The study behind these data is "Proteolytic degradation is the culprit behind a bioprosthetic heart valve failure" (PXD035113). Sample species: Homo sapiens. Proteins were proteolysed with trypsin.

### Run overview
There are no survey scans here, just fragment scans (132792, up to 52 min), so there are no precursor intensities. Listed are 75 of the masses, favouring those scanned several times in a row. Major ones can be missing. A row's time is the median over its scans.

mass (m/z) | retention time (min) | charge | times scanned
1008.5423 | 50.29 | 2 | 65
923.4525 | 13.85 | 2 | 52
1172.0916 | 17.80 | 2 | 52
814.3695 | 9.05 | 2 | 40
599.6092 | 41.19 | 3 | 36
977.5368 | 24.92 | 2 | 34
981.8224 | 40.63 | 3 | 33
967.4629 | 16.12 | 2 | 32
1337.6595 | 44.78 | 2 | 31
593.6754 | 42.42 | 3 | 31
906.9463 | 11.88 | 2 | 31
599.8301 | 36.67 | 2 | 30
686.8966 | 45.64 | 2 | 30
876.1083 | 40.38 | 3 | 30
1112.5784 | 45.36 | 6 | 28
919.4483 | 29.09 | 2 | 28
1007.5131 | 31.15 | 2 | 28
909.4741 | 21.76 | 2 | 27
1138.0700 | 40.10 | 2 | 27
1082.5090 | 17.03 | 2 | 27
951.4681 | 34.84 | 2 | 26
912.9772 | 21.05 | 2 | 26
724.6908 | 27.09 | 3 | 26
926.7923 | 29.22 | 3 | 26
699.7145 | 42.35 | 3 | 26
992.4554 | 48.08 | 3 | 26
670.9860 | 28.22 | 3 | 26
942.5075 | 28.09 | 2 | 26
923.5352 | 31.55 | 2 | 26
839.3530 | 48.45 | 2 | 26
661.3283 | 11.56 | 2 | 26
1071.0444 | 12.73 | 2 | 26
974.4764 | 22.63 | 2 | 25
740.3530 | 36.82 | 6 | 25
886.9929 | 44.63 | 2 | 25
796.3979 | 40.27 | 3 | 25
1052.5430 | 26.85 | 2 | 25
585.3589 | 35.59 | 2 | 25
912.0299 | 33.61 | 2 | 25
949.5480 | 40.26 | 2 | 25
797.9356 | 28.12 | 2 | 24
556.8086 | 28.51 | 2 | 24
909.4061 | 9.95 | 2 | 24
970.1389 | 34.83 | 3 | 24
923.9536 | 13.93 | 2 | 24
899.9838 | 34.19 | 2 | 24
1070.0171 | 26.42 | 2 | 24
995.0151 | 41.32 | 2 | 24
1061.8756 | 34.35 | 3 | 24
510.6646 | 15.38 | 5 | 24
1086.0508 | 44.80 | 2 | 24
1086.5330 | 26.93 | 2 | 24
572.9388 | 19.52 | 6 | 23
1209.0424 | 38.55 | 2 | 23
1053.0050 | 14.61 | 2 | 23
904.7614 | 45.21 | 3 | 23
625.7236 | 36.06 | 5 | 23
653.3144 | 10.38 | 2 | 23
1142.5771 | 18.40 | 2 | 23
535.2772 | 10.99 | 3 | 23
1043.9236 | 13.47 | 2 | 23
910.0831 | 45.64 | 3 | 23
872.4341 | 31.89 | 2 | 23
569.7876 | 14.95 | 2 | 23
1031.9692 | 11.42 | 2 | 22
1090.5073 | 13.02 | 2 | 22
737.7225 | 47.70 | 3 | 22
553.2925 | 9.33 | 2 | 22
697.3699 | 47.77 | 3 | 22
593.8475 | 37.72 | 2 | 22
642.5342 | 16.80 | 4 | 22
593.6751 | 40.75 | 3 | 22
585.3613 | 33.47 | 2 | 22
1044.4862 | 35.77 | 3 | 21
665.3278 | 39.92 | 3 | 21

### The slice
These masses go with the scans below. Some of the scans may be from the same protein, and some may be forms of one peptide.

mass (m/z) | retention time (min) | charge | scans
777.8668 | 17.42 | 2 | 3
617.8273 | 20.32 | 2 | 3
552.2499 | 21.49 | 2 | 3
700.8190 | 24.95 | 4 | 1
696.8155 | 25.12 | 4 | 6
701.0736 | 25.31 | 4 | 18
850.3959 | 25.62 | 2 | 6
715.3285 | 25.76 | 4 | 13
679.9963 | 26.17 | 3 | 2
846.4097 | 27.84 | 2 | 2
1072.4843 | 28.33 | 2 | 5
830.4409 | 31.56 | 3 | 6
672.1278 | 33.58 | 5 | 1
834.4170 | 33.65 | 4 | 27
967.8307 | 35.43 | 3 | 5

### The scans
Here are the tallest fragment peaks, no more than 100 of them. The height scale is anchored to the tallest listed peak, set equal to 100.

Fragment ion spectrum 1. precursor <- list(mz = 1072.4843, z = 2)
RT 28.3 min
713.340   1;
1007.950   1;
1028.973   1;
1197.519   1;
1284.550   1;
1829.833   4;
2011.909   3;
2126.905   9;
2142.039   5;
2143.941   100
Possible sequences:
* WQQGNVFSC(cam)SVMHEALHN 90%
Peak identities:
713.340 → b6
1197.519 → y10
1284.550 → y11
1829.833 → y16
2011.909 → b17
2143.941 → p

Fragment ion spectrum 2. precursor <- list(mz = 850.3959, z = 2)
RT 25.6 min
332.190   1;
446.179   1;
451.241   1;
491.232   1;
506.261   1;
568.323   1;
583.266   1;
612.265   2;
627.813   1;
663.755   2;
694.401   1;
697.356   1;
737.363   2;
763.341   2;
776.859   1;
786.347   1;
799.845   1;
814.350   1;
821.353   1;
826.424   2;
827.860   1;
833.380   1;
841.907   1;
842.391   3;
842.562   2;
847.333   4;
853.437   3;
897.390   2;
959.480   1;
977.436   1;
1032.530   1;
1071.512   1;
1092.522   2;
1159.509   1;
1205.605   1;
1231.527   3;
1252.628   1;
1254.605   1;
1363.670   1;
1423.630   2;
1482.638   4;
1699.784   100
Possible sequences:
* FNWYVDGVEVHNAK with a sodium ion in place of a proton (+21.982 Da); the site is not settled 40%
* anything else 60%
Peak identities:
332.190 → y3
451.241 → y4-H2O
568.323 → y5
697.356 → y6
776.859 → y13(2+)
847.333 → b6
853.437 → y8
1071.512 → y10-H2O
1231.527 → b10
1482.638 → b12

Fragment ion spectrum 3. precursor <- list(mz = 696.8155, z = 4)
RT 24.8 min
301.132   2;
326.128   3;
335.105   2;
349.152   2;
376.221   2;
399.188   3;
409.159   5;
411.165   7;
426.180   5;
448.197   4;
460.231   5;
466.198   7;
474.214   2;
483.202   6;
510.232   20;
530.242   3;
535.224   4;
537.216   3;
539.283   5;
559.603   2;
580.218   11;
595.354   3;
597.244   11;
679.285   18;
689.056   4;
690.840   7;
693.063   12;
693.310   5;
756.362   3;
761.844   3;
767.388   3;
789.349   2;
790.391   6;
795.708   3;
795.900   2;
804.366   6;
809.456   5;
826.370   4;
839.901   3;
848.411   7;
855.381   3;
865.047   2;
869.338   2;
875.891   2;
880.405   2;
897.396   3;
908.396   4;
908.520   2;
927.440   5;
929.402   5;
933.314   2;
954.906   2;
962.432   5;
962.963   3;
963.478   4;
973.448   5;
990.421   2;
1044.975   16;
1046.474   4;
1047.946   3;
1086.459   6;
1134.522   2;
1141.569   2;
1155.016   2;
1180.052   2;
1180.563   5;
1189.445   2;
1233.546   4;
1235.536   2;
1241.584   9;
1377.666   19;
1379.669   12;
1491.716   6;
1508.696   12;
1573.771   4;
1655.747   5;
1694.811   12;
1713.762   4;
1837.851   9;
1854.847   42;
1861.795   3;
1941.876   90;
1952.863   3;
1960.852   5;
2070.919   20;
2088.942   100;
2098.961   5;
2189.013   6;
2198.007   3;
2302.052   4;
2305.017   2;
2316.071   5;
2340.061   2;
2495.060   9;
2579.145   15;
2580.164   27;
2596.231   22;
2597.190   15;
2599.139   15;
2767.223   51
Possible sequences:
* WQQ(-nh3)GNVFSC(cam)SVMHEALHNHYTQK 35%
* WQ(-nh3)QGNVFSC(cam)SVMHEALHNHYTQK 30%
* WQQGN(-nh3)VFSC(cam)SVMHEALHNHYTQK 5%
* anything else 30%
Peak identities for the leading candidate:
301.132 → int HY
335.105 → int SC(cam)S
376.221 → y3
411.165 → int QQ(-nh3)GN
426.180 → b3
483.202 → b4
539.283 → y4
580.218 → b5-NH3
597.244 → b5
679.285 → b6-NH3
790.391 → y6
927.440 → y7
929.402 → b16(2+)
962.432 → y16-H2O(2+)
1044.975 → y17(2+)
1180.052 → y20(2+)
1180.563 → y20(2+) iso1
1235.536 → y21(2+)
1377.666 → y11
1508.696 → y12
1694.811 → y14
1854.847 → y15
1941.876 → y16
2070.919 → y17-H2O
2088.942 → y17
2302.052 → y19
2580.164 → y22-H2O

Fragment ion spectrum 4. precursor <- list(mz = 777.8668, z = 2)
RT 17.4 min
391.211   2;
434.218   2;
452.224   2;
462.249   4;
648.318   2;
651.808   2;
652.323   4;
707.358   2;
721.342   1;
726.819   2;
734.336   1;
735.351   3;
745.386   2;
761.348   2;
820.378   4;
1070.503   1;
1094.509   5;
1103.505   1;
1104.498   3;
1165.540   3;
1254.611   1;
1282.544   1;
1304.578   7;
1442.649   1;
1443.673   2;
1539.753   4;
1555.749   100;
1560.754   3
Possible sequences:
* LHGGSPWPPC(cam)QYR 90%
Peak identities:
434.218 → b5-H2O
452.224 → b5
707.358 → a7
735.351 → b7
820.378 → y6
1103.505 → y8
1304.578 → y11

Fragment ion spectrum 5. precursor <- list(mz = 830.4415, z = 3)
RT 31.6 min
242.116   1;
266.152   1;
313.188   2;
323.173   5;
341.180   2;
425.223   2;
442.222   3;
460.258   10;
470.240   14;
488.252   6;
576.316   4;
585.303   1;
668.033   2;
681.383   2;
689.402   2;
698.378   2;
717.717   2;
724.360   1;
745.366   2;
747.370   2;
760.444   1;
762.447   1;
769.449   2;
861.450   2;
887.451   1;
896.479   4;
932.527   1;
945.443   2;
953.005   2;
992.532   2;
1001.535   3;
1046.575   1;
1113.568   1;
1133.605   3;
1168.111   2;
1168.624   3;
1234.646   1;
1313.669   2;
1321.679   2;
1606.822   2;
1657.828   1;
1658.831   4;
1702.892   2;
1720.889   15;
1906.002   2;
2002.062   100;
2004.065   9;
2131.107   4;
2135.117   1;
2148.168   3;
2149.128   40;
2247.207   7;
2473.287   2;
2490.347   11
Possible sequences:
* GPSVFPLAPSSKSTSGGTAALGC(cam)LVK 99%
Peak identities:
242.116 → b3
313.188 → a4
323.173 → b4-H2O
341.180 → b4
460.258 → a5
470.240 → b5-H2O
488.252 → b5
576.316 → y5
585.303 → b6
689.402 → y6
698.378 → b7
760.444 → y7
887.451 → y19-H2O(2+)
896.479 → y19(2+)
932.527 → y9
953.005 → y20(2+)
992.532 → y21-H2O(2+)
1001.535 → y21(2+)
1046.575 → y11
1113.568 → b24-H2O(2+)
1133.605 → y12
1168.111 → y24(2+)
1168.624 → b12
1234.646 → y13
1321.679 → y14
1606.822 → y17-NH3
1658.831 → b18
1702.892 → y18-H2O
1720.889 → y18
2002.062 → y21
2131.107 → y22-H2O
2149.128 → y22

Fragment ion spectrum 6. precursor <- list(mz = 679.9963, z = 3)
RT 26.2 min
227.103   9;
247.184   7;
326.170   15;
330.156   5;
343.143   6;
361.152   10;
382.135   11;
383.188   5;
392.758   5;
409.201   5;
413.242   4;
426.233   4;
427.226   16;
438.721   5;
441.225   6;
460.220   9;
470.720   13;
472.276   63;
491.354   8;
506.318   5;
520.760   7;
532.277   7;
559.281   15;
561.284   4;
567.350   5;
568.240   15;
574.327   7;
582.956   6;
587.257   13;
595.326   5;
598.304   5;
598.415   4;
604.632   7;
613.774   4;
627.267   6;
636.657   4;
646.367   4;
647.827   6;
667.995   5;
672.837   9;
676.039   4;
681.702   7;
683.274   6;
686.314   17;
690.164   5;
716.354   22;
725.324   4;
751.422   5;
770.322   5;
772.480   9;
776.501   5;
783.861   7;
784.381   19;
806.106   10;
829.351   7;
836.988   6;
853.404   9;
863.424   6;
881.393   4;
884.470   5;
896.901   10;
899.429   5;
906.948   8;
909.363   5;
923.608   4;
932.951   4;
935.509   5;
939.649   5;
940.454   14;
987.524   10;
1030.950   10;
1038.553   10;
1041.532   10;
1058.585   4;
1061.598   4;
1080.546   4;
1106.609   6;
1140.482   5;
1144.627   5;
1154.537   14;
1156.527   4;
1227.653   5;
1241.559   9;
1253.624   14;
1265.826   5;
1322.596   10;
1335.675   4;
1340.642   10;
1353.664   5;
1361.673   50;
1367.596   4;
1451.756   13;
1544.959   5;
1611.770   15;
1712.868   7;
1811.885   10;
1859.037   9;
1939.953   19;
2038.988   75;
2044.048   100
Possible sequences:
* PEVTC(cam)VVVDVSHEDPEVK 99%
Peak identities:
227.103 → b2
326.170 → b3
343.143 → int VTC(cam)-H2O
361.152 → int VTC(cam)
382.135 → int HED
409.201 → b4-H2O
413.242 → int VVVD
427.226 → b4
460.220 → int VTC(cam)V
470.720 → y8(2+)
472.276 → y4
587.257 → b5
604.632 → y16(3+)
686.314 → b6
716.354 → y6
783.861 → b14(2+)
853.404 → y7
884.470 → b8
896.901 → b16(2+)
940.454 → y8
1080.546 → b10-H2O
1154.537 → y10
1253.624 → y11
1451.756 → y13
1611.770 → y14
1811.885 → y16

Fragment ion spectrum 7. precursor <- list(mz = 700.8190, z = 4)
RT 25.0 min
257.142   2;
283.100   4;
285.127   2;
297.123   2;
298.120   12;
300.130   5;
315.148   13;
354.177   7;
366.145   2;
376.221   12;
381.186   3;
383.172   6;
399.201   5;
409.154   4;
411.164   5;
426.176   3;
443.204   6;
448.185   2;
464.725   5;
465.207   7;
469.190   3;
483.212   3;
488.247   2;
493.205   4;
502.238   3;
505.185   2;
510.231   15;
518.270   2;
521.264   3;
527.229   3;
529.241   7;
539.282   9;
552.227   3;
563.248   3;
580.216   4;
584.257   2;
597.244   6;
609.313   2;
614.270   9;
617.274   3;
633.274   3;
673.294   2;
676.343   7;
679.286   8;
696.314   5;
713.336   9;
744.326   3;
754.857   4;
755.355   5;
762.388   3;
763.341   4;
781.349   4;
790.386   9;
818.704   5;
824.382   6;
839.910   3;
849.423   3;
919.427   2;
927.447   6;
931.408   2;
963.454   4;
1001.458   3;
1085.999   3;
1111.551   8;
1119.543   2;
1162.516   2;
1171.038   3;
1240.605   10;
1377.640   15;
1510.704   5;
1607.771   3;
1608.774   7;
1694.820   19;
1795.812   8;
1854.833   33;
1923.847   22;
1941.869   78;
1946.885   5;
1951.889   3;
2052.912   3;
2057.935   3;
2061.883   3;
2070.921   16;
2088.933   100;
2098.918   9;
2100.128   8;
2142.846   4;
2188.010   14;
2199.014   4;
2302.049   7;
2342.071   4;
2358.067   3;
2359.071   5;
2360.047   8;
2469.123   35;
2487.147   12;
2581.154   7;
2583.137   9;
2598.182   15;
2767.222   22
Possible sequences: not identified

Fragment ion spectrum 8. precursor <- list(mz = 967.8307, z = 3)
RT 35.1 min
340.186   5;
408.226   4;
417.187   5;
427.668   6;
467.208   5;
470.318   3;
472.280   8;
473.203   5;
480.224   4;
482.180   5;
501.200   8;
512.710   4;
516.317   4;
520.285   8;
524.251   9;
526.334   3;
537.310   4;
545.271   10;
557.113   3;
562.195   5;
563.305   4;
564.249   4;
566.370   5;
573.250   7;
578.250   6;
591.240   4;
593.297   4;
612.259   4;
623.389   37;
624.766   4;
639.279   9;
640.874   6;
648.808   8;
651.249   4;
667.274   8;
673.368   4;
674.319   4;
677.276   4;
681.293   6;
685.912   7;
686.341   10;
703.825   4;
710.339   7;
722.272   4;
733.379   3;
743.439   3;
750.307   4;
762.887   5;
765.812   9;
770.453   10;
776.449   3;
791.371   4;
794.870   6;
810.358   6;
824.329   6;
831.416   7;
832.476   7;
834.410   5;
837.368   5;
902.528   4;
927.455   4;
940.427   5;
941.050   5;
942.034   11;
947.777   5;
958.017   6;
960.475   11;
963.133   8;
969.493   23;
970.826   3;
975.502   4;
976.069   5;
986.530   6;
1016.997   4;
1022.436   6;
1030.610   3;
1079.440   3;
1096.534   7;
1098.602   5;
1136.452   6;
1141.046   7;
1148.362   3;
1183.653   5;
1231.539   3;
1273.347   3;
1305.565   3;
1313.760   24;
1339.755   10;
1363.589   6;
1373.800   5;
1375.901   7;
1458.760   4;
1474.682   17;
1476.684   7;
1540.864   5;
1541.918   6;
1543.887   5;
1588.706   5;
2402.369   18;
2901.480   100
Possible sequences:
* THTC(cam)PPC(cam)PAPELLGGPSVFLFPPK(cam)PK 35%
* anything else 65%
Peak identities:
427.668 → b7(2+)
482.180 → b4-H2O
526.334 → y4
623.389 → y5
624.766 → b11(2+)
681.293 → b12(2+)
770.453 → y6
794.870 → b15(2+)
927.455 → b18-H2O(2+)
976.069 → y18(2+)
1022.436 → b9
1030.610 → y8
1313.760 → y11
1474.682 → b13
1540.864 → y14
1588.706 → b15
2901.480 → p

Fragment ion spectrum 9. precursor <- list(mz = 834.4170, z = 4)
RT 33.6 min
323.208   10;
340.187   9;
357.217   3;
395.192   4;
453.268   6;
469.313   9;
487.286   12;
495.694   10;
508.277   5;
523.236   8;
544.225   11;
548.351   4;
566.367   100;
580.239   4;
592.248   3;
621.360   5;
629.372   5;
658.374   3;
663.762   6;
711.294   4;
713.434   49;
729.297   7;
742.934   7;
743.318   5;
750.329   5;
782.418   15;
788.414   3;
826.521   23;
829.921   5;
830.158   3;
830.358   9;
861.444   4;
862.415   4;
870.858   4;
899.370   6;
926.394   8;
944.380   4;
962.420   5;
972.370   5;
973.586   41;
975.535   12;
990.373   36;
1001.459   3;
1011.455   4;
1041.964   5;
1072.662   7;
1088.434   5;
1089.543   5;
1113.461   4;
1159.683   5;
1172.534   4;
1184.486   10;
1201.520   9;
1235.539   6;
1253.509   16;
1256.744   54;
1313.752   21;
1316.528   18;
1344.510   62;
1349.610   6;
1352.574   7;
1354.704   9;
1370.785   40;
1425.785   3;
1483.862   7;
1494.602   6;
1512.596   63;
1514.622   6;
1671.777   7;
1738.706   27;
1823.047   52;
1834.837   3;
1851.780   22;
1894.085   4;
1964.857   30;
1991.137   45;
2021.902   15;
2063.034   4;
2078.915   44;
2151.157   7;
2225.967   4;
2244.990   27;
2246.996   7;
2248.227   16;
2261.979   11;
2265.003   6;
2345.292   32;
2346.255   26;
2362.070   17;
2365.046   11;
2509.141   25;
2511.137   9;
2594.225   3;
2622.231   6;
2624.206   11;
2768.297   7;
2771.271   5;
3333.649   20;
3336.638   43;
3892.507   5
Possible sequences:
* SC(cam)DKTHTC(cam)PPC(cam)PAPELLGGPSVFLFPPKPK 99%
Peak identities:
323.208 → int PPK
340.187 → int PEL
357.217 → y6(2+)
395.192 → int PAPE
453.268 → int PELL
469.313 → y4
495.694 → b8(2+)
508.277 → int PAPEL
523.236 → int PPC(cam)PA
544.225 → b9(2+)
566.367 → y5
580.239 → b15(3+)
592.248 → b5
621.360 → int PAPELL
663.762 → b11-H2O(2+)
711.294 → b6-H2O
713.434 → y6
729.297 → b6
782.418 → y22(3+)
826.521 → y7
829.921 → p-H2O(4+)
830.158 → p-NH3(4+)
830.358 → b7
926.394 → b16(2+)
972.370 → b8-H2O
973.586 → y8
990.373 → b8
1011.455 → b18(2+)
1072.662 → y9
1159.683 → y10
1172.534 → b22-H2O(2+)
1184.486 → b10
1256.744 → y11
1313.752 → y12
1316.528 → a11
1344.510 → b11
1370.785 → y13
1483.862 → y14
1494.602 → b13-H2O
1512.596 → b13
1738.706 → b15
1823.047 → y17
1851.780 → b16
1894.085 → y18
1964.857 → b17
1991.137 → y19
2021.902 → b18
2078.915 → b19
2151.157 → y20
2244.990 → b21-H2O
2248.227 → y21
2345.292 → y22
2362.070 → b22
2509.141 → b23
2594.225 → a24
2622.231 → b24

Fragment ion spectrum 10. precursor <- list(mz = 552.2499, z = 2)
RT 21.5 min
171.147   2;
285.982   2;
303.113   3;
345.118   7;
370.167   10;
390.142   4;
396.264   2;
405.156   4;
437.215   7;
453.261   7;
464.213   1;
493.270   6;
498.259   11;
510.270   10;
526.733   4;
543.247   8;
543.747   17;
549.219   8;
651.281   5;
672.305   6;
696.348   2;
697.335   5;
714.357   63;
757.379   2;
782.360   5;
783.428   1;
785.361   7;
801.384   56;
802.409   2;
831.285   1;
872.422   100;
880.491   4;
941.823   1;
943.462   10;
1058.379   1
Possible sequences:
* C(cam)AASGFTFSR 99%
Peak identities:
303.113 → b3
390.142 → b4
510.270 → y4
543.247 → p-H2O(2+)
543.747 → p-NH3(2+)
696.348 → y6-H2O
697.335 → y6-NH3
714.357 → y6
801.384 → y7
872.422 → y8
943.462 → y9

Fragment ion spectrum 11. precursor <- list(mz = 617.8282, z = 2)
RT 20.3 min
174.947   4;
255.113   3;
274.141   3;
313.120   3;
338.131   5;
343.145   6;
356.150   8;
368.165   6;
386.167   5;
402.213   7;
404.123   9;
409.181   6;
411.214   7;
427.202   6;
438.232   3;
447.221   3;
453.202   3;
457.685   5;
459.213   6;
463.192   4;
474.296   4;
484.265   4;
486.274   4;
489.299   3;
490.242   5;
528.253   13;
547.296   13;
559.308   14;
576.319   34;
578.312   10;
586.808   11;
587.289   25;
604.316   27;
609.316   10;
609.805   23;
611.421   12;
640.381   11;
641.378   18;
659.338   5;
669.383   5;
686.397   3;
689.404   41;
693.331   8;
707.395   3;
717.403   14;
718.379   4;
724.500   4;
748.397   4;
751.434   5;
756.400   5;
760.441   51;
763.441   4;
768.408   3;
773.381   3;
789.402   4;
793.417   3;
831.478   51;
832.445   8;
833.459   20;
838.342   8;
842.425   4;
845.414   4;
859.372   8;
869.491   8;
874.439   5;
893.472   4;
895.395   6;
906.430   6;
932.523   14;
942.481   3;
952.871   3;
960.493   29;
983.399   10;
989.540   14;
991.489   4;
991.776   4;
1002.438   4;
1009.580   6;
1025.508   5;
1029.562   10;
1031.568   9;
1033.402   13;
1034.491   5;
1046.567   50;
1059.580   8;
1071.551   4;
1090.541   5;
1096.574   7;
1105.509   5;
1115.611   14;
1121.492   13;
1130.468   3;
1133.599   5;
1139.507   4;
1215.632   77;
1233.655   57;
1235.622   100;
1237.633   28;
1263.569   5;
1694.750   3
Compared with scan 5, the neutral mass is about 1254.66 Da lighter. Recurring here: scan 5's y5, y6, y7, y9, y11 and y12.
Possible sequences:
* TSGGTAALGC(cam)LVK 99%
Peak identities:
386.167 → b5-H2O
486.274 → y10-H2O(2+)
576.319 → y5
609.316 → p-NH3(2+)
659.338 → b8
689.404 → y6
760.441 → y7
831.478 → y8
932.523 → y9
989.540 → y10
1046.567 → y11
1133.599 → y12

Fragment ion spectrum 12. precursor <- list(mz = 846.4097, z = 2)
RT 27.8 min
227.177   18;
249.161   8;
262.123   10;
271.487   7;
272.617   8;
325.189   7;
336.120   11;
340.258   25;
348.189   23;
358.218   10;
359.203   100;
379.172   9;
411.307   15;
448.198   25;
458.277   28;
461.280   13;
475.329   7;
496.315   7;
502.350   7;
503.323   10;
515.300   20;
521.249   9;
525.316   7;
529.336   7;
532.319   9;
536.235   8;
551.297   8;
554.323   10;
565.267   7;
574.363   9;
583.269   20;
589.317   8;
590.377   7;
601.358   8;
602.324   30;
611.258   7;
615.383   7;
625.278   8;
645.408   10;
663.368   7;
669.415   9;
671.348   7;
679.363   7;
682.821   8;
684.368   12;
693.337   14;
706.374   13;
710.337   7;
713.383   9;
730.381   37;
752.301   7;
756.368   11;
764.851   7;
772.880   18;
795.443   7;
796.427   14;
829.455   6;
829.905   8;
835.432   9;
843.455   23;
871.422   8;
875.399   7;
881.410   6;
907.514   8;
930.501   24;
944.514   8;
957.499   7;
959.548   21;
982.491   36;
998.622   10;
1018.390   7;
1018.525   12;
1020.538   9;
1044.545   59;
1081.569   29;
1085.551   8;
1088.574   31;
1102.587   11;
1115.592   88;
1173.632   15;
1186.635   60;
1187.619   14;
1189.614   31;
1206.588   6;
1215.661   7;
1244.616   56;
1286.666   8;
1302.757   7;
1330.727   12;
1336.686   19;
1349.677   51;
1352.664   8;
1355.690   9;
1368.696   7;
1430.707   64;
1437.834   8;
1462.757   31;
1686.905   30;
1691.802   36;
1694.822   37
Possible sequences: no confident match

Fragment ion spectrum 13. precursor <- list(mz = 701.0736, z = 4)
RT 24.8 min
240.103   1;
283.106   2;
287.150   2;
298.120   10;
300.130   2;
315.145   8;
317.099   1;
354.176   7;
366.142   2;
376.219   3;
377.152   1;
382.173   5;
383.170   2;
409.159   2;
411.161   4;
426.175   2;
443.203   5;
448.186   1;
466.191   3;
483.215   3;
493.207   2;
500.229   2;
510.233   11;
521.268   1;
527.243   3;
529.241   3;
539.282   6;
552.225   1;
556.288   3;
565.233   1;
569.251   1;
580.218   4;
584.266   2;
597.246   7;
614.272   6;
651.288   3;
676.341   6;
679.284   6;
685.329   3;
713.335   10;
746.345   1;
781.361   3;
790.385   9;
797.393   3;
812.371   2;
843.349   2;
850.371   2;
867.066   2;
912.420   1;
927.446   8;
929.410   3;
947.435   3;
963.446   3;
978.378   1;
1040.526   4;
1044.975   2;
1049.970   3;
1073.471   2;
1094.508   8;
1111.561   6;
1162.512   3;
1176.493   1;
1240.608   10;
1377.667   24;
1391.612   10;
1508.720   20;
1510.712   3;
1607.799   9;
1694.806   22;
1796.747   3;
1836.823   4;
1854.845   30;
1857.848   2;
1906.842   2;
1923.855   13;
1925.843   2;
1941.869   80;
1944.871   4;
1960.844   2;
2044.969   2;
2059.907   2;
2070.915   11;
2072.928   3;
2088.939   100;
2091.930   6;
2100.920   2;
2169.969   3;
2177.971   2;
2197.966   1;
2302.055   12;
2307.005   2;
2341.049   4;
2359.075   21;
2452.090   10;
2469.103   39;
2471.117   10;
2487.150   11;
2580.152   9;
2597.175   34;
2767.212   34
Compared with scan 1, the neutral mass is about 657.31 Da heavier. The peaks in common include scan 1's b6. Shifted by that mass: that scan's y10 to 1854.845 (y15 here), y11 to 1941.869 (y16 here), y16 to 2487.150 (y21 here).
Possible sequences:
* WQQGNVFSC(cam)SVMHEALHNHYTQK 99%
Peak identities:
287.150 → a2
298.120 → b2-NH3
300.130 → int QGN
315.145 → b2
376.219 → y3
426.175 → b3-NH3
443.203 → b3
500.229 → b4
521.268 → y4-H2O
539.282 → y4
556.288 → y9(2+)
597.246 → b5-NH3
614.272 → b5
676.341 → y5
713.335 → b6
746.345 → y12-NH3(2+)
790.385 → y6
927.446 → y7
947.435 → b8
1040.526 → y8
1044.975 → y17(2+)
1094.508 → y18(2+)
1111.561 → y9
1176.493 → b10-H2O
1240.608 → y10
1377.667 → y11
1508.720 → y12
1694.806 → y14
1836.823 → y15-H2O
1854.845 → y15
1923.855 → y16-H2O
1941.869 → y16
2070.915 → y17-H2O
2088.939 → y17
2302.055 → y19
2341.049 → y20-H2O
2359.075 → y20
2469.103 → y21-H2O
2487.150 → y21
2597.175 → y22-H2O

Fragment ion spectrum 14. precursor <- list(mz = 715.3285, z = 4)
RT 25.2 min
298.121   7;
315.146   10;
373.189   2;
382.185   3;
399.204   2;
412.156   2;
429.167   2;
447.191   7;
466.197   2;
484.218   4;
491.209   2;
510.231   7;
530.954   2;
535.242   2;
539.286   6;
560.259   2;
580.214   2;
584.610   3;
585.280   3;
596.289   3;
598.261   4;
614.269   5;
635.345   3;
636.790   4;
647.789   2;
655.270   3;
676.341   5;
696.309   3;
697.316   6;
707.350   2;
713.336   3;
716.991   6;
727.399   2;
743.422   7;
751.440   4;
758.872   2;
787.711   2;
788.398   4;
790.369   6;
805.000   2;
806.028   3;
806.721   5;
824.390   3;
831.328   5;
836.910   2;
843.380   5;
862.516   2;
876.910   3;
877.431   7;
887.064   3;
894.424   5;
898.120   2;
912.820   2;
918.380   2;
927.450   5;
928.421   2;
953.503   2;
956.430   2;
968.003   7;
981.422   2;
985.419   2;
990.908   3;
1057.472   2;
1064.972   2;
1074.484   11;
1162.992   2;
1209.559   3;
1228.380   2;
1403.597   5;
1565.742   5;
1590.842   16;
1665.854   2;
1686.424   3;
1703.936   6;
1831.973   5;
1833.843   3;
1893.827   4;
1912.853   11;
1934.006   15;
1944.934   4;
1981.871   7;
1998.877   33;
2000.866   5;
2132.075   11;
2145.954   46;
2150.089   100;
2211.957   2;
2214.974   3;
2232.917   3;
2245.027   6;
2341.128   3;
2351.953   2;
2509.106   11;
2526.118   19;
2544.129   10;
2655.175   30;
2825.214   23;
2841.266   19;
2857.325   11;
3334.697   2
Possible sequences:
* WQQGNVFSC(cam)SVMH(cam)EALHNHYTQK 40%
* WQQGNVFSC(cam)SVMHE(cam)ALHNHYTQK 15%
* WQQGNVFSC(cam)SVM(cam)HEALHNHYTQK 15%
* anything else 30%
Peak identities for the leading candidate:
298.121 → b2-NH3
315.146 → b2
539.286 → y4
584.610 → y14(3+)
614.269 → b5
636.790 → y21(4+)
676.341 → y5
696.309 → b6-NH3
713.336 → b6
790.369 → y6
806.028 → y20(3+)
824.390 → y13-NH3(2+)
843.380 → b7-NH3
927.450 → y7
956.430 → y15(2+)
1064.972 → y17-NH3(2+)
1565.742 → y12
1893.827 → y15-H2O
1981.871 → y16-NH3
1998.877 → y16
2145.954 → y17
2245.027 → y18
2526.118 → y21-H2O
2544.129 → y21
2655.175 → y22-NH3

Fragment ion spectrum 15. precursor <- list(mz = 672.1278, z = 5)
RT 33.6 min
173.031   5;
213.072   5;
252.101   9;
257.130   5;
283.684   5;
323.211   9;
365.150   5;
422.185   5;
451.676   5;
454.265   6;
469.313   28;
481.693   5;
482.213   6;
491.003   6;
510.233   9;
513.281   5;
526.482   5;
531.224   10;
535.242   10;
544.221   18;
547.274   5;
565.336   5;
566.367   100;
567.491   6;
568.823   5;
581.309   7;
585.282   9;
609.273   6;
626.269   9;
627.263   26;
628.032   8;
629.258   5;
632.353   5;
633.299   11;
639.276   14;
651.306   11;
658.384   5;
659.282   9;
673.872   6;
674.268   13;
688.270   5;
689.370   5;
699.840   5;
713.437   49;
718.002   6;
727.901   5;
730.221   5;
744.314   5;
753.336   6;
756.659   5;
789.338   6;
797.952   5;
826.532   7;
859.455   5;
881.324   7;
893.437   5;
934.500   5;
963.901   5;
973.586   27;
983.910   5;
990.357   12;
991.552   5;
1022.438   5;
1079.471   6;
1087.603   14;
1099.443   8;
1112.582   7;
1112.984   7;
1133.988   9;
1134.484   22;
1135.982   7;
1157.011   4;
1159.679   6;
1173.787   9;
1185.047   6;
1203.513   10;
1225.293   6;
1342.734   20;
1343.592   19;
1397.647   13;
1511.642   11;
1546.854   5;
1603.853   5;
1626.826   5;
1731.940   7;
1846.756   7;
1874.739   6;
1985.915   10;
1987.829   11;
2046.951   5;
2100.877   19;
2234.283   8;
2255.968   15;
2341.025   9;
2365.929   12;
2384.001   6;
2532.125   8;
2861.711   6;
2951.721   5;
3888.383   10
Possible sequences:
* SC(cam)DKTHTC(cam)PPC(cam)PAPELLGGPSVFLFPPKPK, carrying a sodium ion in place of a proton (+21.982 Da) at an undetermined site 40%
* anything else 60%
Peak identities:
283.684 → y5(2+)
365.150 → b6(2+)
469.313 → y4
544.221 → b9(2+)
566.367 → y5
713.437 → y6
826.532 → y7
973.586 → y8
990.357 → b8
1022.438 → b18(2+)
1133.988 → b21-H2O(2+)
1134.484 → b21-NH3(2+)
1159.679 → y10
2100.877 → b19
2384.001 → b22

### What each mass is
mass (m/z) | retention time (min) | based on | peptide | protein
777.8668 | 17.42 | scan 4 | LHGGSPWPPC(cam)QYR | ANG
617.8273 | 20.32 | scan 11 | TSGGTAALGC(cam)LVK | Immunoglobulin gamma-1 heavy chain (P0DOX5) (or a close relative)
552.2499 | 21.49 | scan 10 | C(cam)AASGFTFSR | Immunoglobulin gamma-1 heavy chain (P0DOX5)
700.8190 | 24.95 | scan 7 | unknown | -
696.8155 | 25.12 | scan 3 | WQQ(-nh3)GNVFSC(cam)SVMHEALHNHYTQK (only a guess) | Immunoglobulin gamma-1 heavy chain (P0DOX5) (or a close relative), if the peptide is right
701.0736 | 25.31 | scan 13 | WQQGNVFSC(cam)SVMHEALHNHYTQK | Immunoglobulin gamma-1 heavy chain (P0DOX5) (or a close relative)
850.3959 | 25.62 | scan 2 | FNWYVDGVEVHNAK + a sodium ion in place of a proton (+21.982 Da) (site open) (only a guess) | Immunoglobulin gamma-1 heavy chain (P0DOX5) (or a close relative), if the peptide is right
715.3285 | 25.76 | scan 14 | WQQGNVFSC(cam)SVMH(cam)EALHNHYTQK (only a guess) | Immunoglobulin gamma-1 heavy chain (P0DOX5) (or a close relative), if the peptide is right
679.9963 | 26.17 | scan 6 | PEVTC(cam)VVVDVSHEDPEVK | Immunoglobulin gamma-1 heavy chain (P0DOX5) (or a close relative)
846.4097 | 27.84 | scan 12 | unknown | -
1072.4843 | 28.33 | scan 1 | WQQGNVFSC(cam)SVMHEALHN | Immunoglobulin gamma-1 heavy chain (P0DOX5) (or a close relative)
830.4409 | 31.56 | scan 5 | GPSVFPLAPSSKSTSGGTAALGC(cam)LVK | Immunoglobulin gamma-1 heavy chain (P0DOX5) (or a close relative)
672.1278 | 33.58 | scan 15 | SC(cam)DKTHTC(cam)PPC(cam)PAPELLGGPSVFLFPPKPK with a sodium ion in place of a proton (+21.982 Da); the site is not settled (only a guess) | Immunoglobulin gamma-1 heavy chain (P0DOX5) (or a close relative), if the peptide is right
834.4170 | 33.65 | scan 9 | SC(cam)DKTHTC(cam)PPC(cam)PAPELLGGPSVFLFPPKPK | Immunoglobulin gamma-1 heavy chain (P0DOX5) (or a close relative)
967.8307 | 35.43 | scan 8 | THTC(cam)PPC(cam)PAPELLGGPSVFLFPPK(cam)PK (only a guess) | Immunoglobulin gamma-1 heavy chain (P0DOX5) (or a close relative), if the peptide is right

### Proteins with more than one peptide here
- Scans 1, 5, 6, 9, 10, 11 and 13: 7 peptides of Immunoglobulin gamma-1 heavy chain (P0DOX5). These scans cover residues 22-31, 124-149, 221-250, 259-276 and 419-441 of its 449 residues. 6 of the peptides could also come from a close relative. Scans 2, 3, 8, 14 and 15 may belong here too.